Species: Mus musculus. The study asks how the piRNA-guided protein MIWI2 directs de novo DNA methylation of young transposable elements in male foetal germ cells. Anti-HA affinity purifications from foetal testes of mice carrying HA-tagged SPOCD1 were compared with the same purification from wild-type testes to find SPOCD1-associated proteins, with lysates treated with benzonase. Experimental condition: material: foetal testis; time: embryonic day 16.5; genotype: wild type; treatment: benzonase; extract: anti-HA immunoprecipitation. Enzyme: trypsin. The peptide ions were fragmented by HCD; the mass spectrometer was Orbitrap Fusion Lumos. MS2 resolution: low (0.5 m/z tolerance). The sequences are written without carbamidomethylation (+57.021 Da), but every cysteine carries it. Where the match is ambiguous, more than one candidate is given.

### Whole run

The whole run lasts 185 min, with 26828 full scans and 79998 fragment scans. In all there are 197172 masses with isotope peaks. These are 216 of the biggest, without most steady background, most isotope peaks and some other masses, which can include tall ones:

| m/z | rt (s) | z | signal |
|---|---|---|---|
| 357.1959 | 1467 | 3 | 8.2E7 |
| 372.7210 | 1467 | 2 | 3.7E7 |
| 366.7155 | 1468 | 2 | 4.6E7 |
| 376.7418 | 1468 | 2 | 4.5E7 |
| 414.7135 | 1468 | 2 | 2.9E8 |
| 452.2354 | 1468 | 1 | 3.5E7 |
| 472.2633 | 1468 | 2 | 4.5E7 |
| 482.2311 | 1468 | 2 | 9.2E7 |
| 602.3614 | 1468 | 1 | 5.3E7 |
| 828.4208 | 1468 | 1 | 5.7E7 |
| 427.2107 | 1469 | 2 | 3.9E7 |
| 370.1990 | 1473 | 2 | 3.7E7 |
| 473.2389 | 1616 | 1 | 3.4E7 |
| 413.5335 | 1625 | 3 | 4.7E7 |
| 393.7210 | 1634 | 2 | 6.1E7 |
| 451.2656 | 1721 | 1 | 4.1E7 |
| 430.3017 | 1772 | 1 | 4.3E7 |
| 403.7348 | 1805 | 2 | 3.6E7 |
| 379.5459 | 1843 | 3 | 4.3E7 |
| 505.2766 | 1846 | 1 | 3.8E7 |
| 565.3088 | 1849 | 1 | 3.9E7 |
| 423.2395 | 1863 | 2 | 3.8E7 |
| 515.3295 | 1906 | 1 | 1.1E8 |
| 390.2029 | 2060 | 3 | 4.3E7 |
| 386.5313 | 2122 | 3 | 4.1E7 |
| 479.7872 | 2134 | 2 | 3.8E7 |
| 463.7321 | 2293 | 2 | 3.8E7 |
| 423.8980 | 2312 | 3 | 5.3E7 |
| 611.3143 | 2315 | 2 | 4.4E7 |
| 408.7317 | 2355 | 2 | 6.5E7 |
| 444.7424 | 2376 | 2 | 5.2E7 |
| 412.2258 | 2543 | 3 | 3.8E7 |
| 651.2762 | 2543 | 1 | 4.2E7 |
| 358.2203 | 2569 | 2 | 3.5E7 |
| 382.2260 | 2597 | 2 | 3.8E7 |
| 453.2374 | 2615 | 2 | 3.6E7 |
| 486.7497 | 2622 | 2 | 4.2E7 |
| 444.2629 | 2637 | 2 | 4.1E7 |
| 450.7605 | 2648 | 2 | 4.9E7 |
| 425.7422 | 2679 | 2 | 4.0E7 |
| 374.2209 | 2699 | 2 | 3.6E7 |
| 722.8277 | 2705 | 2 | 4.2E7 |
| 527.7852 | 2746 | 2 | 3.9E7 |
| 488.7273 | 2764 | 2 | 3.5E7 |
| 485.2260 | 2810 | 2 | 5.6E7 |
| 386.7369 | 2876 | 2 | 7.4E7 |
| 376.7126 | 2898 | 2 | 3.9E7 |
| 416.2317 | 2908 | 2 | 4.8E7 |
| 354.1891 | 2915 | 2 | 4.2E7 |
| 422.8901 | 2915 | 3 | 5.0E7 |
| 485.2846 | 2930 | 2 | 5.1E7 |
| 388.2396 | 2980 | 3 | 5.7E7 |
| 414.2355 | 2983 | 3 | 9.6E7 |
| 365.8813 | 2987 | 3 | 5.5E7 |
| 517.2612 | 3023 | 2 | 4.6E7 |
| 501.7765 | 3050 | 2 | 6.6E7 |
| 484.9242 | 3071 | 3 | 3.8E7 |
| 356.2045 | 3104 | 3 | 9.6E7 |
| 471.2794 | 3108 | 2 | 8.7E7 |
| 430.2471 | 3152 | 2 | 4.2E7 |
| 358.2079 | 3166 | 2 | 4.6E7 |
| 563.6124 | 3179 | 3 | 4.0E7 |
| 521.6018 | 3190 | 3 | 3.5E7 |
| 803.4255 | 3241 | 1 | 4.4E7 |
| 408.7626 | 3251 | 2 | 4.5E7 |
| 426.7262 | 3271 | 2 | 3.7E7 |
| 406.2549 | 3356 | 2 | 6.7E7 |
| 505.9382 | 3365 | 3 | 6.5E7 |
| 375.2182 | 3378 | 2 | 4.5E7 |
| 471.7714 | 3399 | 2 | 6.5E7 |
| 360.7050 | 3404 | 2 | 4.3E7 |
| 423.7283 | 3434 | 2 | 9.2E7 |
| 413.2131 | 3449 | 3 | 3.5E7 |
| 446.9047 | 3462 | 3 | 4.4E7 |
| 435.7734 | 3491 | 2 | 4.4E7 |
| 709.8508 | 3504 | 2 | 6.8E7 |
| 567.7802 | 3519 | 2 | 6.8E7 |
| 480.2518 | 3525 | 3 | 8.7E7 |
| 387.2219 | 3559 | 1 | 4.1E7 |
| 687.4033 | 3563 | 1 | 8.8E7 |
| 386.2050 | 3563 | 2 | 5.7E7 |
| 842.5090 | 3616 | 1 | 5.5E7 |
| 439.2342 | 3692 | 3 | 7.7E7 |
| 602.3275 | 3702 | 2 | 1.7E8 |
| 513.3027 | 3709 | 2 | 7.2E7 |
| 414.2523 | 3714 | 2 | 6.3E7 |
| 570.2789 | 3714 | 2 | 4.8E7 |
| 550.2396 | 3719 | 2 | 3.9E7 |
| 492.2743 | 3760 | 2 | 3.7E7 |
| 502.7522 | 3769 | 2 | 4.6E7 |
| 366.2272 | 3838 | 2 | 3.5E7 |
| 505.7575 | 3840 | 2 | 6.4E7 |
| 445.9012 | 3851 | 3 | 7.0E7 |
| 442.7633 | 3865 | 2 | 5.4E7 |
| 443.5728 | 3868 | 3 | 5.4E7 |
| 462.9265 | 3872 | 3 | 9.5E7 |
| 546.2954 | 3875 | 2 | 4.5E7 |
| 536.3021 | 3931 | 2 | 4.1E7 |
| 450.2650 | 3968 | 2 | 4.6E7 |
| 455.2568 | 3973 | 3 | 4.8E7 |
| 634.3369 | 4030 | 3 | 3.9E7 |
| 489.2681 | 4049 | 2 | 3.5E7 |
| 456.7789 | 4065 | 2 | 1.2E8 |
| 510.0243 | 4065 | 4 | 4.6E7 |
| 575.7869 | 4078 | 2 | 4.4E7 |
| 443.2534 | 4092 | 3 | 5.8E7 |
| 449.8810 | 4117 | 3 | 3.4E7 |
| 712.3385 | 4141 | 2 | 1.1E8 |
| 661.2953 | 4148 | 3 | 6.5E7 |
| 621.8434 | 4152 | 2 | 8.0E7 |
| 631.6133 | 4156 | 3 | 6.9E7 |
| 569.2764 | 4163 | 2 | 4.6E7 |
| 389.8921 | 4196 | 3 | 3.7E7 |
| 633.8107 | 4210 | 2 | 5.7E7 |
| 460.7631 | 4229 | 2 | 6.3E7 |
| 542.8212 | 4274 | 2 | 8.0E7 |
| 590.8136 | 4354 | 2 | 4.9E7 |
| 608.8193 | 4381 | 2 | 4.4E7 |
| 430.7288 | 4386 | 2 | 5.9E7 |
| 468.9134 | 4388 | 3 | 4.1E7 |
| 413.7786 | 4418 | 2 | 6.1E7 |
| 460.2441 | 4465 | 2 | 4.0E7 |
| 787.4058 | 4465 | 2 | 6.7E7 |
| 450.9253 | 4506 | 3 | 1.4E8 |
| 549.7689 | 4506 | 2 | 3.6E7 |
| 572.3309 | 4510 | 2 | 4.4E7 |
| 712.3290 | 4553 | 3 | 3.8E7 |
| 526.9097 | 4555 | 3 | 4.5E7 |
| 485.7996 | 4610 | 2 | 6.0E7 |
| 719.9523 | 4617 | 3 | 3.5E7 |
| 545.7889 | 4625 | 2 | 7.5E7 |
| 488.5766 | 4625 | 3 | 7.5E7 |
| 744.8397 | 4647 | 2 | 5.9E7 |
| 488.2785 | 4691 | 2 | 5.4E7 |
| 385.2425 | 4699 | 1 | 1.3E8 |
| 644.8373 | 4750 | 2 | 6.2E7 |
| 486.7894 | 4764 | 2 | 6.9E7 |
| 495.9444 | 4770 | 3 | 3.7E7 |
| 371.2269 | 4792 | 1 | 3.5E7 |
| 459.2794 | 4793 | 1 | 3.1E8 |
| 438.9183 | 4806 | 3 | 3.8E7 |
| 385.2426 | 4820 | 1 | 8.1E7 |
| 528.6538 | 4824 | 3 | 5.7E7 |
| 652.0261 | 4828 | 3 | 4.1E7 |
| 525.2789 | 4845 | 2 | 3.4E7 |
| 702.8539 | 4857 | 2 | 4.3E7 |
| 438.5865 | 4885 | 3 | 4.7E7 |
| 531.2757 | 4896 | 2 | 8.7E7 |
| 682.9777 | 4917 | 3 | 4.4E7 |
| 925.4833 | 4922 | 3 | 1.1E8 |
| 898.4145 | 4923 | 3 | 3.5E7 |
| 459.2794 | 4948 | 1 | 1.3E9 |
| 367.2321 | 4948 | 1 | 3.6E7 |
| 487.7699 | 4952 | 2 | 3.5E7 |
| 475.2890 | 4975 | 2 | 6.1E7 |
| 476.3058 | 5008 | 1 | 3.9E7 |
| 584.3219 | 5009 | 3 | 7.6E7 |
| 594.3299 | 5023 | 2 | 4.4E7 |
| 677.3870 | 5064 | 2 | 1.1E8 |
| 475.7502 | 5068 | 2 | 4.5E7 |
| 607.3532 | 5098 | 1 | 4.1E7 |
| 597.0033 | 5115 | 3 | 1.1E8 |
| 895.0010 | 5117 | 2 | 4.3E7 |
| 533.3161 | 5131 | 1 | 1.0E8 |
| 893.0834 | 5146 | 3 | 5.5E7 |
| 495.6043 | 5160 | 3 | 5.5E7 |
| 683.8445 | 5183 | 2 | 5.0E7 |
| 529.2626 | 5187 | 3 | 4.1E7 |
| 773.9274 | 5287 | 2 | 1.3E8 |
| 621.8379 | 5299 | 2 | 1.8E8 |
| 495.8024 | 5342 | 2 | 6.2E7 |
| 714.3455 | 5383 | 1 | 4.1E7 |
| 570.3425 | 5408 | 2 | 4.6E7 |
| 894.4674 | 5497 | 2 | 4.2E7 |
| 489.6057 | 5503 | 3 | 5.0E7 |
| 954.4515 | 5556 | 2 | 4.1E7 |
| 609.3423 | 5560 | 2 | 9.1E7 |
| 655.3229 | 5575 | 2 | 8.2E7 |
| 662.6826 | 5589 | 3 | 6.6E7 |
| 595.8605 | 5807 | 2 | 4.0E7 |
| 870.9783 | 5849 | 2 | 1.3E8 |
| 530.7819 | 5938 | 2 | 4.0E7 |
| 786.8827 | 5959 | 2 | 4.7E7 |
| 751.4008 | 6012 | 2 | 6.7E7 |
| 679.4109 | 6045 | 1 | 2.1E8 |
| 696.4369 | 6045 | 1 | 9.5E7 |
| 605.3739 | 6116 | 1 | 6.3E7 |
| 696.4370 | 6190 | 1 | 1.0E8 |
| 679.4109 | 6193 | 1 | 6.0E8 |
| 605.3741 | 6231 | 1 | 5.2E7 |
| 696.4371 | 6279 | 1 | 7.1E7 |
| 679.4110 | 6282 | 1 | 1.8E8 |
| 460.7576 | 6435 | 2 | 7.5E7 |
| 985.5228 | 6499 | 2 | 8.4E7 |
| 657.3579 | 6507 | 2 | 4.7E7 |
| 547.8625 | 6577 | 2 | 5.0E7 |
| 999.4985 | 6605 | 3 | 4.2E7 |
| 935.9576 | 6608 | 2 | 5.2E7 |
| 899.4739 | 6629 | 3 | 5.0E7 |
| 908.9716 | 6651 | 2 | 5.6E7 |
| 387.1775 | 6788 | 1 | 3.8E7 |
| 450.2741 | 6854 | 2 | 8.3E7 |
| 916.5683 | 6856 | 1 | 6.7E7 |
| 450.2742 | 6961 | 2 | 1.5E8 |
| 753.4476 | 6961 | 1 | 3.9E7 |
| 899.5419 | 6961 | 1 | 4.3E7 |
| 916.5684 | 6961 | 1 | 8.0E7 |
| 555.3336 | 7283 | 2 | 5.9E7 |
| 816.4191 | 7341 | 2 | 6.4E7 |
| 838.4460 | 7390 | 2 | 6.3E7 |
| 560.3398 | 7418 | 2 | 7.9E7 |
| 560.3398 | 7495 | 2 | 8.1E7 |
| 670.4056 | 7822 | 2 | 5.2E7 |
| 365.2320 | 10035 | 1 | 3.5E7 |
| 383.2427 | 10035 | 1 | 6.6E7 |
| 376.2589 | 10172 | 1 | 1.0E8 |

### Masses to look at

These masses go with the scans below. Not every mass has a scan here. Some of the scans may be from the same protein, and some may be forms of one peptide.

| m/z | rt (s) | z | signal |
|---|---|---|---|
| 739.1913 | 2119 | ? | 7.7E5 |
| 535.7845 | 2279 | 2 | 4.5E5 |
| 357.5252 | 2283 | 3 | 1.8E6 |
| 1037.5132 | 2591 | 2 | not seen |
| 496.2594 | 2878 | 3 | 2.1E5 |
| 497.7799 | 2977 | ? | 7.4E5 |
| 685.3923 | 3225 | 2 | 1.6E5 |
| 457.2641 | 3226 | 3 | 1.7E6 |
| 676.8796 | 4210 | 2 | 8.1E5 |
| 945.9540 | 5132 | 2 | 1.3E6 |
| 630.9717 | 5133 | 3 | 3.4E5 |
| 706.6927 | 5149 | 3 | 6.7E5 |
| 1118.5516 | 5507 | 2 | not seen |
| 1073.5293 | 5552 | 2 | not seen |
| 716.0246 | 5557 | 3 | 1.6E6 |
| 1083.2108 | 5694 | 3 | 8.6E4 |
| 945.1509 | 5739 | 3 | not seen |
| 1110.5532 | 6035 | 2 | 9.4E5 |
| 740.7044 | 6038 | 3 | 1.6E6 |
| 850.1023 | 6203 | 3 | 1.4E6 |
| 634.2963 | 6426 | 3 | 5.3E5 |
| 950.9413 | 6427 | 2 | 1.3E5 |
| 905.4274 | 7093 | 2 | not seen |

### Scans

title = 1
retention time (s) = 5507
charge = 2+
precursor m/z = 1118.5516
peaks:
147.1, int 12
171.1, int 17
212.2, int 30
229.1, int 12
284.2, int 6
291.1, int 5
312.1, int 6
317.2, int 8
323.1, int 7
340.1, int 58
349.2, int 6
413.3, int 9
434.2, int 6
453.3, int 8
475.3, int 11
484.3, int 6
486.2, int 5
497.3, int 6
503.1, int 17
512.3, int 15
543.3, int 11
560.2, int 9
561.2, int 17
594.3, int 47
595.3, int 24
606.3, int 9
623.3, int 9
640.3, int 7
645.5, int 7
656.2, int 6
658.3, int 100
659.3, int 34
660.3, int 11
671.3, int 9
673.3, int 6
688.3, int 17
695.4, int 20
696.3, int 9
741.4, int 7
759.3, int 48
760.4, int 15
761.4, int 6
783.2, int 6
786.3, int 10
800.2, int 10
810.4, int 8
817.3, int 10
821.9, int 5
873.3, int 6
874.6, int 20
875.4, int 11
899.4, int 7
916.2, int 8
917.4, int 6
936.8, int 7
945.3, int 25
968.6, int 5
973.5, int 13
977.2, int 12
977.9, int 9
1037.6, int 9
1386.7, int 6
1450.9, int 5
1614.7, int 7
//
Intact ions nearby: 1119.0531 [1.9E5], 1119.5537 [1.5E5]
Interpretation: GLLPNQYGQEVYDTPPM[Oxidation]AVK (prob. 0.99)
Protein: Breast cancer anti-estrogen resistance protein 1 (Bcar1, Q61140)
Peak annotations: 147.1 y1, 171.1 b2, 229.1 y2-NH3, 284.2 b3, 317.2 y3, 543.3 y5-H2O, 561.2 y5, 606.3 b6-NH3, 623.3 b6, 640.3 y6-H2O, 658.3 y6, 659.3 y6 iso1, 688.3 y12-H2O 2+, 741.4 y7-H2O, 759.3 y7, 760.4 y7 iso1, 786.3 b7, 874.6 y8, 875.4 y8 iso1, 977.2 y17 2+, 1037.6 y9

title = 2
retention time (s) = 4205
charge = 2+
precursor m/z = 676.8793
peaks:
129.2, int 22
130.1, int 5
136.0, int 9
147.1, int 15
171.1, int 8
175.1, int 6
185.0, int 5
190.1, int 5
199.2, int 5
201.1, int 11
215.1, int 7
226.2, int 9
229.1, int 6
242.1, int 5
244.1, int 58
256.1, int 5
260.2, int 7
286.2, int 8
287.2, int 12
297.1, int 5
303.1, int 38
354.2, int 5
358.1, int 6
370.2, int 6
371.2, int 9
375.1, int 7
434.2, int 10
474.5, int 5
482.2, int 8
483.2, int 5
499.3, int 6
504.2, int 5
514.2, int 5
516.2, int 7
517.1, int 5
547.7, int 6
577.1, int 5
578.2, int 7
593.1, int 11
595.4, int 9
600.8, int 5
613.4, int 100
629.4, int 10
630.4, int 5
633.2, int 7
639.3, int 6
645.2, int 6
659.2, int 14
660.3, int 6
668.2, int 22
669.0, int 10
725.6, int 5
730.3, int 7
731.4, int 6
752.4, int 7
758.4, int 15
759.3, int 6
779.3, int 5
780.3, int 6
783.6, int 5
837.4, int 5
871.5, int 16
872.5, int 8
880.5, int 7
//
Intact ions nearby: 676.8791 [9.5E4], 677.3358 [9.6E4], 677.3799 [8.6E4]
Interpretation: [Gln->pyro-Glu]-QGKGQLELQQLK (prob. 0.99)
Protein: Breast cancer anti-estrogen resistance protein 1 (Bcar1, Q61140)
Peak annotations: 129.2 y1-H2O, 147.1 y1, 242.1 y2-H2O, 260.2 y2, 297.1 b3, 354.2 b4, 371.2 y3-NH3, 482.2 b5, 499.3 y4-NH3, 516.2 y4, 578.2 b6-NH3, 593.1 y10 2+, 595.4 b6, 629.4 y5, 630.4 y5 iso1, 668.2 precursor-H2O 2+, 758.4 y6, 759.3 y6 iso1, 837.4 b8, 871.5 y7, 872.5 y7 iso1

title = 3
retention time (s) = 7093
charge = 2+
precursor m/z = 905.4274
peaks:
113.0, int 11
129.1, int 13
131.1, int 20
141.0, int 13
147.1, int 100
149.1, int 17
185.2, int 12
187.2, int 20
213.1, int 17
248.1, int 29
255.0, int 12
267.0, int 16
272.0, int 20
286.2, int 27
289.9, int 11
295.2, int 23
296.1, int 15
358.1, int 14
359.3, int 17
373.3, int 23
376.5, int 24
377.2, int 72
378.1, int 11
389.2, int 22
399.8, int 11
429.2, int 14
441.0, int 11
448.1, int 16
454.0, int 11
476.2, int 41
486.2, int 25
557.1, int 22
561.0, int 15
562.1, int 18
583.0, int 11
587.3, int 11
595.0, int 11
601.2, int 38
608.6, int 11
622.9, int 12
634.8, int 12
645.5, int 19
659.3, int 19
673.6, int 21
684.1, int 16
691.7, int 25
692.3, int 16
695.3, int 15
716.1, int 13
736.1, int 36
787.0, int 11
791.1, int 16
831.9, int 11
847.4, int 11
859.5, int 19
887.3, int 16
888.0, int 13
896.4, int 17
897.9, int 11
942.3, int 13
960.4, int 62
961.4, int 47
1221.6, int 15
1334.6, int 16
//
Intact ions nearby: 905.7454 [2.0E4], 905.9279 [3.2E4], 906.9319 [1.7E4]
Interpretation: SCEVLFNPFDDITPR (prob. 0.99)
Protein: Spliceosome-associated protein CWC27 homolog (Cwc27, Q3TKY6)
Peak annotations: 248.1 b2, 255.0 y2-NH3, 272.0 y2, 373.3 y3, 377.2 b3, 378.1 b3 iso1, 448.1 a4, 476.2 b4, 486.2 y4, 601.2 y5, 716.1 y6, 736.1 b6, 896.4 precursor-H2O 2+, 960.4 y8, 961.4 y8 iso1, 1221.6 y10, 1334.6 y11

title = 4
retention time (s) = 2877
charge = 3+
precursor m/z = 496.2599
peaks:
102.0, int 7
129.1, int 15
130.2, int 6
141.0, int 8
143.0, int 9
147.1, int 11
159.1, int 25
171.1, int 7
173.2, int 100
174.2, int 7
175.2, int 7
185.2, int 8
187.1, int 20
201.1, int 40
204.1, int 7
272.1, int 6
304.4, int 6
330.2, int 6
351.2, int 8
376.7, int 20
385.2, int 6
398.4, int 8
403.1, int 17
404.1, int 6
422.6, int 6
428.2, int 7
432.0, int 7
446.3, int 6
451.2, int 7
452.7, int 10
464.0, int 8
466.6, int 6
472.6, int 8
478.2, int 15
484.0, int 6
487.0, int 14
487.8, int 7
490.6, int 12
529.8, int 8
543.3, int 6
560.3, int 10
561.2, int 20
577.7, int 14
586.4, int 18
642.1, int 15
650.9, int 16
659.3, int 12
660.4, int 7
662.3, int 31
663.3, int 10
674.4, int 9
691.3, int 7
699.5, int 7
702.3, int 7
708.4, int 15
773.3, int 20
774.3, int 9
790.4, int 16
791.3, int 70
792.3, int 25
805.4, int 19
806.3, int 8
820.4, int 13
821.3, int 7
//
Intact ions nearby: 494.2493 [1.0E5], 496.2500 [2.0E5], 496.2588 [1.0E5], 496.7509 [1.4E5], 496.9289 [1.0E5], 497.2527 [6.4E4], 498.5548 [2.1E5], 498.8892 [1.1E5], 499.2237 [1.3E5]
Interpretation: ADELNNKHTIFGK (prob. 0.99)
Protein: Spliceosome-associated protein CWC27 homolog (Cwc27, Q3TKY6)
Peak annotations: 129.1 y1-H2O, 147.1 y1, 159.1 a2, 187.1 b2, 204.1 y2, 351.2 y3, 446.3 y4-H2O, 490.6 precursor-H2O 3+, 529.8 y9 2+, 543.3 b5, 586.4 y10 2+, 650.9 y11 2+, 662.3 b12-H2O 2+ or b12-NH3 2+, 702.3 y6, 708.4 y12 2+

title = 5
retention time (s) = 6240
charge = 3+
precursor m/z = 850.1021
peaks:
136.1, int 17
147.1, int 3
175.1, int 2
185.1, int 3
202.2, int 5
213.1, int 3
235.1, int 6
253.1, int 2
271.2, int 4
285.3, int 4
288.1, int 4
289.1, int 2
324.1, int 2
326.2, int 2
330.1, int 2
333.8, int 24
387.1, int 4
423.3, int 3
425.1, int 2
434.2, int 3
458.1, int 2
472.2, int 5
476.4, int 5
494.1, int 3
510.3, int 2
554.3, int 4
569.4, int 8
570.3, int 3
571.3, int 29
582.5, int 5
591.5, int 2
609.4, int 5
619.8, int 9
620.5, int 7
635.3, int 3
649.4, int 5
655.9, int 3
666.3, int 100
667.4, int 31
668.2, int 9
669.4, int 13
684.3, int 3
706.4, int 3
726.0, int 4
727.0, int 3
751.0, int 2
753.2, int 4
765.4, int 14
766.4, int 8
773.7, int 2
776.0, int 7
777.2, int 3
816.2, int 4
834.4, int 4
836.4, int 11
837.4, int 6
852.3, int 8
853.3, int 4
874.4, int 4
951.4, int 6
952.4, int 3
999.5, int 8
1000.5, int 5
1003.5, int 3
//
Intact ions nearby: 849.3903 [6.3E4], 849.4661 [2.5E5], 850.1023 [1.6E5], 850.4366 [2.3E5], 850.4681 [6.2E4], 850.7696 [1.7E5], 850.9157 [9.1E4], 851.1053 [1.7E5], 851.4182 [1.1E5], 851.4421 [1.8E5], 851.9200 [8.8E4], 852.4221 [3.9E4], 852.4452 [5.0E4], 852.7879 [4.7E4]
Interpretation: VLPPEVADGSVVDDGVYAVPPPAER (prob. 0.90)
Protein: Breast cancer anti-estrogen resistance protein 1 (Bcar1, Q61140)
Peak annotations: 136.1 immonium Y, 175.1 y1, 185.1 a2, 213.1 b2, 333.8 y6 2+, 472.2 y4, 569.4 y5, 570.3 y5 iso1, 635.3 b6, 666.3 y6, 667.4 y6 iso1, 706.4 b7, 765.4 y7, 836.4 y8, 837.4 y8 iso1, 999.5 y9, 1000.5 y9 iso1

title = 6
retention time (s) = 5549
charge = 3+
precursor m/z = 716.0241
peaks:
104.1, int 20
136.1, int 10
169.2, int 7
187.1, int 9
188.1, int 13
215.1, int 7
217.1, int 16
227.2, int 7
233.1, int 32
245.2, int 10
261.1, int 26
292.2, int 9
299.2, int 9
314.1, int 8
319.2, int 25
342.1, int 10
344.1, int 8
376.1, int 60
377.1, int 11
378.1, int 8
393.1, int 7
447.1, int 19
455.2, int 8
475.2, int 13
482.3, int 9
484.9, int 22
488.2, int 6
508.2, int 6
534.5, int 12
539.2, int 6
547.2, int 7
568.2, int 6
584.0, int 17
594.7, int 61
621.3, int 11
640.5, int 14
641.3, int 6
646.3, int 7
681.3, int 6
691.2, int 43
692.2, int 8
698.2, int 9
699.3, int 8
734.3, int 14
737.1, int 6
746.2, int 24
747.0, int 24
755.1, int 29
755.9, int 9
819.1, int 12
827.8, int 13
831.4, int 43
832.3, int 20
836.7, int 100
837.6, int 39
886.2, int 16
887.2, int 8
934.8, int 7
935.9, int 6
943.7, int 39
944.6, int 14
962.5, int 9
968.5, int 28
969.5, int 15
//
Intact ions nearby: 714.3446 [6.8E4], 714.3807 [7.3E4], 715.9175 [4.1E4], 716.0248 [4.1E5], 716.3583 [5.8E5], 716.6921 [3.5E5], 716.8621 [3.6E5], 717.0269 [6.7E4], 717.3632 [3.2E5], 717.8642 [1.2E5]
Interpretation: MEDVYQTLVVHGQVLDSGR (prob. 0.99)
Protein: Breast cancer anti-estrogen resistance protein 1 (Bcar1, Q61140)
Peak annotations: 104.1 immonium M, 136.1 immonium Y, 215.1 y2-NH3, 233.1 a2, 261.1 b2, 319.2 y3, 376.1 b3, 377.1 b3 iso1, 475.2 b4, 484.9 y9 2+, 534.5 y10 2+, 547.2 y5, 584.0 y11 2+, 640.5 y12 2+, 646.3 y6, 691.2 y13 2+, 755.1 y14 2+, 831.4 y8, 832.3 y8 iso1, 836.7 y15 2+, 886.2 y16 2+, 943.7 y17 2+, 962.5 b8-H2O, 968.5 y9, 969.5 y9 iso1

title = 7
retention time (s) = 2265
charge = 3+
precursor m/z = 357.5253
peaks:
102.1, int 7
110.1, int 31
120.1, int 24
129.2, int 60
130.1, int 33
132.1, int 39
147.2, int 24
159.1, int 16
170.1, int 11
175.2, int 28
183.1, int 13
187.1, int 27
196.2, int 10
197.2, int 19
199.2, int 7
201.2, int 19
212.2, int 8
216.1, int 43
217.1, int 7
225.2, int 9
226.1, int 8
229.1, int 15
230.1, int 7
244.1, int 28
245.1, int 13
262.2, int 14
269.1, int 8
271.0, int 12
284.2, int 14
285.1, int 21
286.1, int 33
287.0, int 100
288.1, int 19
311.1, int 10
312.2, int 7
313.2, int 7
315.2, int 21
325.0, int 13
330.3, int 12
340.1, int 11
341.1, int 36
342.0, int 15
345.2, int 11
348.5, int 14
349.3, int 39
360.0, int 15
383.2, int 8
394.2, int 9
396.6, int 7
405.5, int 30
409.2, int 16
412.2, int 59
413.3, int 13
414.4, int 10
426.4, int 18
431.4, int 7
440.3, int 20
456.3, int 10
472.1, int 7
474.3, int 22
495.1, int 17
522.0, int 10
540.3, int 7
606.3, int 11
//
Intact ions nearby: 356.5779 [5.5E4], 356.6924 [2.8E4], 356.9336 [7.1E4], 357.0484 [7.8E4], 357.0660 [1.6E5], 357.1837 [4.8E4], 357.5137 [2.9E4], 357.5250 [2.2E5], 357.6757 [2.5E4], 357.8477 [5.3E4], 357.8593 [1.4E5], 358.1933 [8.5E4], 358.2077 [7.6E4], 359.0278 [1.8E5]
Interpretation: GWEGTKPPAK (prob. 0.99)
Protein: Breast cancer anti-estrogen resistance protein 1 (Bcar1, Q61140)
Peak annotations: 129.2 y1-H2O, 147.2 y1, 159.1 immonium W, 216.1 a2, 244.1 b2, 271.0 y5 2+, 315.2 y3, 330.3 b6 2+, 345.2 a3, 394.2 y4-H2O, 412.2 y4, 413.3 y4 iso1, 540.3 y5

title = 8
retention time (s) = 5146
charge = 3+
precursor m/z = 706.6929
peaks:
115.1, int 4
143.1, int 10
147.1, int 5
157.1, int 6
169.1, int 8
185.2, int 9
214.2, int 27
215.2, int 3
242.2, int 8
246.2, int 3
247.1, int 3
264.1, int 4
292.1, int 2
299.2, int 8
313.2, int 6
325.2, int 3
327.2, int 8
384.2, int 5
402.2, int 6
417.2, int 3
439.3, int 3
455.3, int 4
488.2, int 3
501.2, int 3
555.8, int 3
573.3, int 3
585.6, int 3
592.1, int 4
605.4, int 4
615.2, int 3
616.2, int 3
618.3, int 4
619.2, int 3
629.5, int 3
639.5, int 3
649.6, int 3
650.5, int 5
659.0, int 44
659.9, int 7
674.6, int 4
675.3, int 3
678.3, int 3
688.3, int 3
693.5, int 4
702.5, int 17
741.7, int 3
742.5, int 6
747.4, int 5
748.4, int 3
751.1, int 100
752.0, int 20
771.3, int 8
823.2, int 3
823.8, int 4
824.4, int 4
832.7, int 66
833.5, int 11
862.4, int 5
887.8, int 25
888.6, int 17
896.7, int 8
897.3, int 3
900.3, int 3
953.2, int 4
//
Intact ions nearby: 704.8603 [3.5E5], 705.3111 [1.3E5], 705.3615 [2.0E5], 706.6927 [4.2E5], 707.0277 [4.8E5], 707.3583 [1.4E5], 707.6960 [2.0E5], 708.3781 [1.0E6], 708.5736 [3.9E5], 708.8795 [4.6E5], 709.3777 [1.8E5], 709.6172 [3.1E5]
Interpretation: AAALQYPSPSAAQDMVDRVK (prob. 0.99)
Protein: Breast cancer anti-estrogen resistance protein 1 (Bcar1, Q61140)
Peak annotations: 143.1 b2, 147.1 y1, 214.2 b3, 246.2 y2, 327.2 b4, 402.2 y3, 455.3 b5, 618.3 b6, 659.0 y12 2+, 702.5 y13 2+, 747.4 y6, 748.4 y6 iso1, 751.1 y14 2+, 832.7 y15 2+, 862.4 y7, 887.8 y16-H2O 2+ or y16-NH3 2+, 896.7 y16 2+

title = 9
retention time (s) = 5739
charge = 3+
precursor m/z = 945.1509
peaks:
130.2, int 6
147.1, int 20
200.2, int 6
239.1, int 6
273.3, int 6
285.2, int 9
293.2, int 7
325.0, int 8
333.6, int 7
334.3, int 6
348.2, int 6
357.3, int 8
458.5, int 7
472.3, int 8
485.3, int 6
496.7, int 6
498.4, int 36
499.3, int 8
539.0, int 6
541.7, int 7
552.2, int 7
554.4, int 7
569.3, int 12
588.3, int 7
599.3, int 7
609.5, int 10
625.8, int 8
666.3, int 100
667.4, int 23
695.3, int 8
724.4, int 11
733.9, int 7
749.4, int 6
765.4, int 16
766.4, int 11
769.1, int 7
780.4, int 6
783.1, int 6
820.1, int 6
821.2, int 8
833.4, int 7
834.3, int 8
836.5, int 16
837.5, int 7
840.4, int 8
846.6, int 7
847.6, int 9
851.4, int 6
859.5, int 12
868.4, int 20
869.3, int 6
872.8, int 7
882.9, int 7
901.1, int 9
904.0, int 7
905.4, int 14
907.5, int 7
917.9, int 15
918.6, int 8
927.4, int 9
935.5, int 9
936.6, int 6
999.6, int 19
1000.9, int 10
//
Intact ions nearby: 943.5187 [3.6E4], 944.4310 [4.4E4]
Against scan 5, the neutral mass is about 285.15 Da heavier. Recurring here: that scan's y4, y5, y6, y7 and y8. Shifted by that mass: scan 5's b2 to 498.4 (b4 here).
Interpretation: ERVLPPEVADGSVVDDGVYAVPPPAER (prob. 0.99)
Protein: Breast cancer anti-estrogen resistance protein 1 (Bcar1, Q61140)
Peak annotations: 285.2 y5 2+, 472.3 y4, 498.4 b4, 499.3 b4 iso1, 569.3 y5, 666.3 y6, 667.4 y6 iso1, 765.4 y7, 821.2 b7, 836.5 y8, 837.5 y8 iso1, 840.4 b16 2+, 859.5 b17-H2O 2+, 868.4 b17 2+, 917.9 b18 2+, 999.6 y9 or b19 2+

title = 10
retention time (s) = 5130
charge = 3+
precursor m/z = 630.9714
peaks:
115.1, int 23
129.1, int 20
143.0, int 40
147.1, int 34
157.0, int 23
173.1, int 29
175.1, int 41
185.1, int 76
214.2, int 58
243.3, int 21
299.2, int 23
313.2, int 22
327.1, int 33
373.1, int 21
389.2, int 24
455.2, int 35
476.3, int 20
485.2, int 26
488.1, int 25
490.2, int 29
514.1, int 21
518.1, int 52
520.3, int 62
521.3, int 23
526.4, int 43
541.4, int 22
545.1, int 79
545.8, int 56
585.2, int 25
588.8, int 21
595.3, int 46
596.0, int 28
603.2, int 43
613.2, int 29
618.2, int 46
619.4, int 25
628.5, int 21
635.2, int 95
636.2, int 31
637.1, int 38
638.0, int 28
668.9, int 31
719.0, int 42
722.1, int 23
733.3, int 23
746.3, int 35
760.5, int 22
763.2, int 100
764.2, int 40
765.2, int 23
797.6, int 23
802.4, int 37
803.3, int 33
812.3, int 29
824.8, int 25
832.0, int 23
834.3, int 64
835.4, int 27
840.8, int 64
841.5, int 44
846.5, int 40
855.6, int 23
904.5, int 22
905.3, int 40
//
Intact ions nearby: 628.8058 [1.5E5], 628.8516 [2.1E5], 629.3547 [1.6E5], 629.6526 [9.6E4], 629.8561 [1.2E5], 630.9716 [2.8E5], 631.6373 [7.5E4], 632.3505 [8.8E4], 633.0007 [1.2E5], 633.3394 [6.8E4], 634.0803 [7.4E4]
Compared with scan 8, the neutral mass is about 227.16 Da lighter. Shared peaks include that scan's b2, b3, b4, b5 and b6. Moved by the same mass, divided by the ion's charge: that scan's y3 to 175.1 (y1 here), y6 to 520.3 (y4 here), y7 to 635.2 (y5 here), y12 2+ to 545.1 (y10 2+ here), y13 2+ to 588.8 (y11 2+ here).
Interpretation: AAALQYPSPSAAQDMVDR (prob. 0.99)
Protein: Breast cancer anti-estrogen resistance protein 1 (Bcar1, Q61140)
Peak annotations: 115.1 a2, 143.0 b2, 157.0 y1-H2O, 175.1 y1, 214.2 b3, 299.2 a4, 327.1 b4, 389.2 y3, 455.2 b5, 520.3 y4, 521.3 y4 iso1, 545.1 y10 2+, 588.8 y11 2+, 618.2 b6, 619.4 b6 iso1, 635.2 y5, 636.2 y5 iso1, 637.1 y12 2+, 719.0 y13 2+, 763.2 y6, 764.2 y6 iso1, 802.4 b8, 834.3 y7, 835.4 y7 iso1, 905.3 y8

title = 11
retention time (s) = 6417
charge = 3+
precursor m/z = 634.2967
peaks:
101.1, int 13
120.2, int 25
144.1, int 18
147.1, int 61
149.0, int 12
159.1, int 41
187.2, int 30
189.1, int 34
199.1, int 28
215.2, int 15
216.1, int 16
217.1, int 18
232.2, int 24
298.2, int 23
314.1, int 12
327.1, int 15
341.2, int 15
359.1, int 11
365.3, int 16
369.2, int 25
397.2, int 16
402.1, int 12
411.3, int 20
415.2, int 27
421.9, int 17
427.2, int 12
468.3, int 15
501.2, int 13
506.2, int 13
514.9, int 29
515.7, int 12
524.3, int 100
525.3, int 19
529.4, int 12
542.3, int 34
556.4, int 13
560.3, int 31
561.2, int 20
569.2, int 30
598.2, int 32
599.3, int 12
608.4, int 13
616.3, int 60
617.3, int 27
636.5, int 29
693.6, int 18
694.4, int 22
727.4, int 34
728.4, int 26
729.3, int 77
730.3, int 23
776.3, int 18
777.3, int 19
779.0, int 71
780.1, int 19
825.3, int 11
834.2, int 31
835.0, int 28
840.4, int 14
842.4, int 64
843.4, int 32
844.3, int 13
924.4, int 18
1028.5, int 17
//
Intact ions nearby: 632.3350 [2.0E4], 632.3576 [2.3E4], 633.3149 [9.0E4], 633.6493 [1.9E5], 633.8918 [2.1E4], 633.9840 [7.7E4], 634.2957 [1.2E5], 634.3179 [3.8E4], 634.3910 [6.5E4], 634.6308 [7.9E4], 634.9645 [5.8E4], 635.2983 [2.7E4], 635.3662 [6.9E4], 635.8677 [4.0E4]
Interpretation: DTQGLDGWWLCSLHGR (prob. 0.99)
Protein: Breast cancer anti-estrogen resistance protein 1 (Bcar1, Q61140)
Peak annotations: 159.1 immonium W, 189.1 a2, 199.1 b2-H2O, 217.1 b2, 232.2 y2, 327.1 b3-H2O, 365.3 y6 2+, 369.2 y3, 402.1 b4, 514.9 y8 2+, 569.2 y5, 636.5 y10 2+, 693.6 y11 2+, 729.3 y6, 730.3 y6 iso1, 779.0 y13 2+, 825.3 y7-NH3, 842.4 y7, 843.4 y7 iso1, 1028.5 y8

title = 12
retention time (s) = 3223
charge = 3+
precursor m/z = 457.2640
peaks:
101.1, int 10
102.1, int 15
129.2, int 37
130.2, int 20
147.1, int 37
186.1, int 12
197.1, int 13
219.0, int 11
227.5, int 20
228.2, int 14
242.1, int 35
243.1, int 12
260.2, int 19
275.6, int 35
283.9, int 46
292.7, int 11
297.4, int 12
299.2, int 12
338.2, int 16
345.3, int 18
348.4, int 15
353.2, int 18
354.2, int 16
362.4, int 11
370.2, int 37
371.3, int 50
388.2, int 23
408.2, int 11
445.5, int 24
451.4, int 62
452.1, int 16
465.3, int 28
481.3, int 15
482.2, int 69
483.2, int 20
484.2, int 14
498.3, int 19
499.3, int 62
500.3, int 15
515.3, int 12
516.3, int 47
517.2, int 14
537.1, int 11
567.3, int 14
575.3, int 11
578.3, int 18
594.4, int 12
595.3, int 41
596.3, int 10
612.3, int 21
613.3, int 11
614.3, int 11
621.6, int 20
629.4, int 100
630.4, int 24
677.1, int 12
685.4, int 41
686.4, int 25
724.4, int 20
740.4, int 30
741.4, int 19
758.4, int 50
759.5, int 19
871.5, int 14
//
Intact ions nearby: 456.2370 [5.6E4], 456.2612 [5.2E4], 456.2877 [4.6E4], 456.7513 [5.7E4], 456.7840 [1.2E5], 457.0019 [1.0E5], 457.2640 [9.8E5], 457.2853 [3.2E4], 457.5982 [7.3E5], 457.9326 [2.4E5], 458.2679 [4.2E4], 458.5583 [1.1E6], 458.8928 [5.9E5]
Relative to scan 2, this peptide measures about 17.03 Da heavier. Shared peaks include scan 2's y1, y2, y4, y5, y6 and y7. Moved by the same mass: that scan's b5 to 499.3.
Interpretation: QGKGQLELQQLK (prob. 0.99)
Protein: Breast cancer anti-estrogen resistance protein 1 (Bcar1, Q61140)
Peak annotations: 101.1 a1, 129.2 y1-H2O, 147.1 y1, 186.1 b2 or b4 2+, 242.1 y2-H2O, 260.2 y2, 353.2 b4-H2O, 362.4 b7-H2O 2+, 370.2 y3-H2O, 371.3 b7 2+ or b4, 388.2 y3, 451.4 precursor-H2O 3+, 481.3 b5-H2O, 482.2 b5-NH3, 483.2 b5-NH3 iso1, 498.3 y4-H2O, 499.3 b5, 516.3 y4, 517.2 y4 iso1, 594.4 b6-H2O, 621.6 y11 2+, 629.4 y5, 630.4 y5 iso1, 758.4 y6, 759.5 y6 iso1, 871.5 y7

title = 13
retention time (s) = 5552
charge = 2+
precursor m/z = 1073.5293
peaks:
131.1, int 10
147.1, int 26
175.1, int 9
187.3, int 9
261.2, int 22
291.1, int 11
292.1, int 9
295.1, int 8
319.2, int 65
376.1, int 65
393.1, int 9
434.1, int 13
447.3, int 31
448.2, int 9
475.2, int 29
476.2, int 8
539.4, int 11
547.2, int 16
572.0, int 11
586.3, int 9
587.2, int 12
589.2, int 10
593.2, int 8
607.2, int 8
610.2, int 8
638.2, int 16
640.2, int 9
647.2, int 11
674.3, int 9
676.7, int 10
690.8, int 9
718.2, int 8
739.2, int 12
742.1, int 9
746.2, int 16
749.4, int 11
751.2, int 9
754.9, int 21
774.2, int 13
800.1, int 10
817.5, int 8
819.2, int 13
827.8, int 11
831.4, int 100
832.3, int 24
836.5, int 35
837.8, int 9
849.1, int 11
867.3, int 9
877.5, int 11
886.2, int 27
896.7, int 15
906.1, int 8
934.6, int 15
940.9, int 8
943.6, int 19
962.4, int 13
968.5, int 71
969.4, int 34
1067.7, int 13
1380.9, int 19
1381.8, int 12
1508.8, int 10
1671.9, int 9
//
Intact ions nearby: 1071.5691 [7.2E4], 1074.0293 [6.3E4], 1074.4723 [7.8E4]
Same neutral mass as scan 6, in a different charge state and at about the same time. Recurring here: scan 6's y5, y8, y9, y13 2+, y14 2+, y15 2+, y16 2+ and y17 2+.
Interpretation: MEDVYQTLVVHGQVLDSGR (prob. 0.99)
Protein: Breast cancer anti-estrogen resistance protein 1 (Bcar1, Q61140)
Peak annotations: 175.1 y1, 261.2 b2, 319.2 y3, 376.1 b3, 434.1 y4, 447.3 a4, 475.2 b4, 476.2 b4 iso1, 547.2 y5, 610.2 a5, 638.2 b5, 690.8 y13 2+, 749.4 b6-NH3, 754.9 y14 2+, 774.2 y7, 831.4 y8, 832.3 y8 iso1, 836.5 y15 2+, 867.3 b7, 886.2 y16 2+, 943.6 y17 2+, 962.4 b8-H2O, 968.5 y9, 969.4 y9 iso1, 1067.7 y10, 1380.9 y13, 1381.8 y13 iso1, 1508.8 y14, 1671.9 y15

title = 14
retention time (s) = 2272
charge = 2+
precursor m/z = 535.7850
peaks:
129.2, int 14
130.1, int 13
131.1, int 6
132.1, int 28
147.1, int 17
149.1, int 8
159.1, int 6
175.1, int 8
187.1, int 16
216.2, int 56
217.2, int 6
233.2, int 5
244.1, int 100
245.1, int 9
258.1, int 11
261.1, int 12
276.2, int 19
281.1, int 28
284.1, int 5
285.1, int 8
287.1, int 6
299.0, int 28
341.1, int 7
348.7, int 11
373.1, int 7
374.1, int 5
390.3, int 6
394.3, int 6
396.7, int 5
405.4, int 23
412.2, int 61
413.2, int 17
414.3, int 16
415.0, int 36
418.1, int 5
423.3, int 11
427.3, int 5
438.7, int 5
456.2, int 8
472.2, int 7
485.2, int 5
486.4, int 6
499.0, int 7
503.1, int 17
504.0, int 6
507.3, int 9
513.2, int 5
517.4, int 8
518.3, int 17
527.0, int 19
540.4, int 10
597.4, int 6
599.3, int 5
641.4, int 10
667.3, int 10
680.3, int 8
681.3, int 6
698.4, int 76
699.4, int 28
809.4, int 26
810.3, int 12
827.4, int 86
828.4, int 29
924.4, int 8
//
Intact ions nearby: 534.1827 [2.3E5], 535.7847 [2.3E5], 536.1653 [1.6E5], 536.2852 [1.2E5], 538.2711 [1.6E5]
Same neutral mass as scan 7, at another charge and at about the same time. Recurring here: scan 7's b2, y1, y4 and y5.
Interpretation: GWEGTKPPAK (prob. 0.99)
Protein: Breast cancer anti-estrogen resistance protein 1 (Bcar1, Q61140)
Peak annotations: 129.2 y1-H2O, 147.1 y1, 159.1 immonium W, 216.2 a2, 244.1 b2, 373.1 b3, 394.3 y4-H2O, 405.4 y8-H2O 2+, 412.2 y4, 413.2 y4 iso1, 507.3 y9 2+, 513.2 b5-H2O, 527.0 precursor-H2O 2+, 540.4 y5, 641.4 y6, 698.4 y7, 699.4 y7 iso1, 827.4 y8, 828.4 y8 iso1, 924.4 b9

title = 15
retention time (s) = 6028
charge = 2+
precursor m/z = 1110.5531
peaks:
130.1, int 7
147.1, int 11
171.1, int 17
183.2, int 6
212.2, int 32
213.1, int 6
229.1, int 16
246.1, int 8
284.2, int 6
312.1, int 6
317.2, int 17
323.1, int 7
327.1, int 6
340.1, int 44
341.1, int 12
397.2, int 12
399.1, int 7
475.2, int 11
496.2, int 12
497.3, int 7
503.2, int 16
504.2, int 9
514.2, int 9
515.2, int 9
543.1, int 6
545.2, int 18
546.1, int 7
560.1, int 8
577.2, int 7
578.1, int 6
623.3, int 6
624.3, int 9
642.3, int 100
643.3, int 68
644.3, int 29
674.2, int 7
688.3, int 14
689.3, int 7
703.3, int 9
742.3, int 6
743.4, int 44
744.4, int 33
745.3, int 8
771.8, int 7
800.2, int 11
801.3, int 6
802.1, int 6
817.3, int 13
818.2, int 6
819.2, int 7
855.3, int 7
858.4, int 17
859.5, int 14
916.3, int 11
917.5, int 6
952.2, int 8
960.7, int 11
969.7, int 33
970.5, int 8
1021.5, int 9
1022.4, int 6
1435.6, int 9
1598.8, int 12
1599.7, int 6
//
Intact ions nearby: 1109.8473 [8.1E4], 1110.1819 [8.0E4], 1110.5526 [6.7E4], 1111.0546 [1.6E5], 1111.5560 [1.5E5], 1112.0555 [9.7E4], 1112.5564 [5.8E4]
Relative to scan 1, the neutral mass is about 16.00 Da lighter. Recurring here: scan 1's b2, b3, b6, y1 and y3. Moved by the same mass: scan 1's y5 to 545.2, y6 to 642.3, y7 to 743.4, y8 to 858.4, y9 to 1021.5.
Interpretation: GLLPNQYGQEVYDTPPMAVK (prob. 0.99)
Protein: Breast cancer anti-estrogen resistance protein 1 (Bcar1, Q61140)
Peak annotations: 130.1 y1-NH3, 147.1 y1, 171.1 b2, 229.1 y2-NH3, 246.1 y2, 284.2 b3, 317.2 y3, 545.2 y5, 546.1 y5 iso1, 623.3 b6, 624.3 y6-H2O, 642.3 y6, 743.4 y7, 858.4 y8, 1021.5 y9, 1022.4 y9 iso1

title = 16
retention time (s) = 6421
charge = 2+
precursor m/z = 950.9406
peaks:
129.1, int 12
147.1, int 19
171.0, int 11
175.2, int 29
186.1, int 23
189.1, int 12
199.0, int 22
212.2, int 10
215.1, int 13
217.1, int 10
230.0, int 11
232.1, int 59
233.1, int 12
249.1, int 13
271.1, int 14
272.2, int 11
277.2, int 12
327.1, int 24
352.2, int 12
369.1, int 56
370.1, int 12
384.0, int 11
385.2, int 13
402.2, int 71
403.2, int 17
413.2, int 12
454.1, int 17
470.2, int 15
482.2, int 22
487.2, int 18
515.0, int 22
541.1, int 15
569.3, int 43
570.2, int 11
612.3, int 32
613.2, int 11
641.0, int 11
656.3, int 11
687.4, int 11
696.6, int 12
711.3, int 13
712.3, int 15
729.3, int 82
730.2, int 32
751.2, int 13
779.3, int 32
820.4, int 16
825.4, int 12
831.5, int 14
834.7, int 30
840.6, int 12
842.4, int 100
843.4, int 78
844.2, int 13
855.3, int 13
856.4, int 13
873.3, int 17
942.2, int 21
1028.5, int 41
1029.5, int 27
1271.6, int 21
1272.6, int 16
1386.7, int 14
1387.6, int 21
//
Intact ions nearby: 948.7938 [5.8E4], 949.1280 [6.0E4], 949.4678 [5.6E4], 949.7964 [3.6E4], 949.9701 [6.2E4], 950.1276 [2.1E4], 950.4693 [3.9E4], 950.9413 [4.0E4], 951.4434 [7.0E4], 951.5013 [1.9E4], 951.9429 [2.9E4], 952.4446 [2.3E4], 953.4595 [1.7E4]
Same neutral mass as scan 11, at another charge and at about the same time. Recurring here: that scan's y2, y3, y5, y6, y7, y8, y8 2+ and y13 2+.
Interpretation: DTQGLDGWWLCSLHGR (prob. 0.99)
Protein: Breast cancer anti-estrogen resistance protein 1 (Bcar1, Q61140)
Peak annotations: 175.2 y1, 189.1 a2, 199.0 b2-H2O, 215.1 y2-NH3, 217.1 b2, 232.1 y2, 327.1 b3-H2O, 352.2 y3-NH3, 369.1 y3, 370.1 y3 iso1, 384.0 b4-H2O, 402.2 b4, 403.2 b4 iso1, 482.2 y4, 487.2 a5, 515.0 y8 2+, 569.3 y5, 570.2 y5 iso1, 612.3 b6-H2O, 687.4 b7, 711.3 y6-H2O, 712.3 y6-NH3, 729.3 y6, 730.2 y6 iso1, 779.3 y13 2+, 825.4 y7-NH3, 842.4 y7, 855.3 b8-H2O, 873.3 b8, 942.2 precursor-H2O 2+, 1028.5 y8, 1029.5 y8 iso1, 1271.6 y10, 1272.6 y10 iso1, 1386.7 y11

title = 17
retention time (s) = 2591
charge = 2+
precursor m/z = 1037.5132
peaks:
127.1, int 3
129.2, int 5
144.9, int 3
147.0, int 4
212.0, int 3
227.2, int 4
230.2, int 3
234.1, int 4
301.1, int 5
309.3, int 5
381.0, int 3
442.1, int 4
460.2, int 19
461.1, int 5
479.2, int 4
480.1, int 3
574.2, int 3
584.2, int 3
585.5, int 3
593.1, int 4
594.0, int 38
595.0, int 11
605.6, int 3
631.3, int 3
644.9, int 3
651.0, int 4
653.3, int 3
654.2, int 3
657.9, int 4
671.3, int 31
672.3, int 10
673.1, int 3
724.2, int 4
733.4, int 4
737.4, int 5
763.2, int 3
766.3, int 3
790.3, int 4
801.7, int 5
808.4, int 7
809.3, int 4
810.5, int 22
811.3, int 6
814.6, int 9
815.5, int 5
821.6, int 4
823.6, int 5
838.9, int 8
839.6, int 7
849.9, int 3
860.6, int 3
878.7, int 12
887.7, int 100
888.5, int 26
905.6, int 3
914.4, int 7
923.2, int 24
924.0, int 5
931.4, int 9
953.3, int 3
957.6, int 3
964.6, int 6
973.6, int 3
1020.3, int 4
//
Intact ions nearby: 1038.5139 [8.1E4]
Interpretation: TKAPGPGPEGSSSLHPNPTDK (prob. 0.99)
Protein: Breast cancer anti-estrogen resistance protein 1 (Bcar1, Q61140)
Peak annotations: 147.0 y1, 212.0 b2-H2O, 230.2 b2, 301.1 b3, 460.2 y4, 461.1 y4 iso1, 574.2 y5, 653.3 y6-H2O, 671.3 y6, 672.3 y6 iso1, 790.3 y7-H2O, 808.4 y7, 809.3 y7 iso1, 810.5 y16 2+, 838.9 y17 2+, 887.7 y18 2+, 923.2 y19 2+

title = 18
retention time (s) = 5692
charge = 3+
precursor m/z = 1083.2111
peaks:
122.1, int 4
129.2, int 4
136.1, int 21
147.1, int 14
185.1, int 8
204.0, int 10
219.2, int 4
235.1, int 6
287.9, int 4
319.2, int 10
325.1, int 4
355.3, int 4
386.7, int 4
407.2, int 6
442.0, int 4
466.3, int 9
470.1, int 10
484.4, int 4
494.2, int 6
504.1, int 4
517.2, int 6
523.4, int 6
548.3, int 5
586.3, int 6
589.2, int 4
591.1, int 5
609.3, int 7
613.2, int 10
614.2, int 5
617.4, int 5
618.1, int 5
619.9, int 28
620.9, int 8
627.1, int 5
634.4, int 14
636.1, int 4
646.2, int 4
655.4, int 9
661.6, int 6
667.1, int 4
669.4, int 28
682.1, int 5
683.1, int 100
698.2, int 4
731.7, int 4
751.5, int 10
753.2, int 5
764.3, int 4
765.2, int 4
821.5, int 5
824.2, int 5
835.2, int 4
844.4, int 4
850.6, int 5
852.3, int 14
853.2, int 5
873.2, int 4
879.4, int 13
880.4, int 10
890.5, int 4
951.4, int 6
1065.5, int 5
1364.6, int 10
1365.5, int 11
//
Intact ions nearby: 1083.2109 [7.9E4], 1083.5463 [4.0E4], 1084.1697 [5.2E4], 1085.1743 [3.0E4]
Interpretation: VLPPEVADGSVVDDGVYAVPPPAEREAPTDGK with an M+1 precursor (prob. 0.90)
Protein: Breast cancer anti-estrogen resistance protein 1 (Bcar1, Q61140)
Peak annotations: 136.1 immonium Y, 147.1 y1, 185.1 a2, 204.0 y2, 319.2 y3, 407.2 b4, 517.2 y5, 617.4 b6-H2O, 634.4 y12 2+, 683.1 y13 2+, 821.5 b8, 1364.6 y13, 1365.5 b27 2+ or a14

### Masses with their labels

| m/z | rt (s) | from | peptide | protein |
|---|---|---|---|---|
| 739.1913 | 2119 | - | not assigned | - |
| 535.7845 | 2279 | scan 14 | GWEGTKPPAK | Bcar1 |
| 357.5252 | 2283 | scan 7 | GWEGTKPPAK | Bcar1 |
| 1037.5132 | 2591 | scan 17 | TKAPGPGPEGSSSLHPNPTDK | Bcar1 |
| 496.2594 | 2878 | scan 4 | ADELNNKHTIFGK | Cwc27 |
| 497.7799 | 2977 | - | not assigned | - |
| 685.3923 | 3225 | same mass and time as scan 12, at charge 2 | QGKGQLELQQLK | Bcar1 |
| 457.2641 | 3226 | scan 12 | QGKGQLELQQLK | Bcar1 |
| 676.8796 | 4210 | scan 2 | [Gln->pyro-Glu]-QGKGQLELQQLK | Bcar1 |
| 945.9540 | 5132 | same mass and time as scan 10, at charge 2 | AAALQYPSPSAAQDMVDR | Bcar1 |
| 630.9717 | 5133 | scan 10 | AAALQYPSPSAAQDMVDR | Bcar1 |
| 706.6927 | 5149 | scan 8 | AAALQYPSPSAAQDMVDRVK | Bcar1 |
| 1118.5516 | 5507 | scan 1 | GLLPNQYGQEVYDTPPM[Oxidation]AVK | Bcar1 |
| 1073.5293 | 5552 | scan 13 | MEDVYQTLVVHGQVLDSGR | Bcar1 |
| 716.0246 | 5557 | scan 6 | MEDVYQTLVVHGQVLDSGR | Bcar1 |
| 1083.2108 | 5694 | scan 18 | VLPPEVADGSVVDDGVYAVPPPAEREAPTDGK with an M+1 precursor | Bcar1 |
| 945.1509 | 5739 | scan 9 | ERVLPPEVADGSVVDDGVYAVPPPAER | Bcar1 |
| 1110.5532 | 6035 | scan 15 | GLLPNQYGQEVYDTPPMAVK | Bcar1 |
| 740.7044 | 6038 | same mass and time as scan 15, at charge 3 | GLLPNQYGQEVYDTPPMAVK | Bcar1 |
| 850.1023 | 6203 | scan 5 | VLPPEVADGSVVDDGVYAVPPPAER | Bcar1 |
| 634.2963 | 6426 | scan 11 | DTQGLDGWWLCSLHGR | Bcar1 |
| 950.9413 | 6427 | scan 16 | DTQGLDGWWLCSLHGR | Bcar1 |
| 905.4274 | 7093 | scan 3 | SCEVLFNPFDDITPR | Cwc27 |

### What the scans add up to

- Scans 1, 2, 5, 6, 7, 8, 9, 10, 11, 12, 13, 14, 15, 16, 17 and 18: 11 peptides of Breast cancer anti-estrogen resistance protein 1 (Bcar1, Q61140). These scans cover residues 36-51, 206-215, 260-279, 396-429, 552-570, 612-632, 695-706 and 836-855 of its 874 residues.
- Scans 3 and 4: 2 peptides of Spliceosome-associated protein CWC27 homolog (Cwc27, Q3TKY6). These scans cover residues 120-132 and 163-177 of its 469 residues.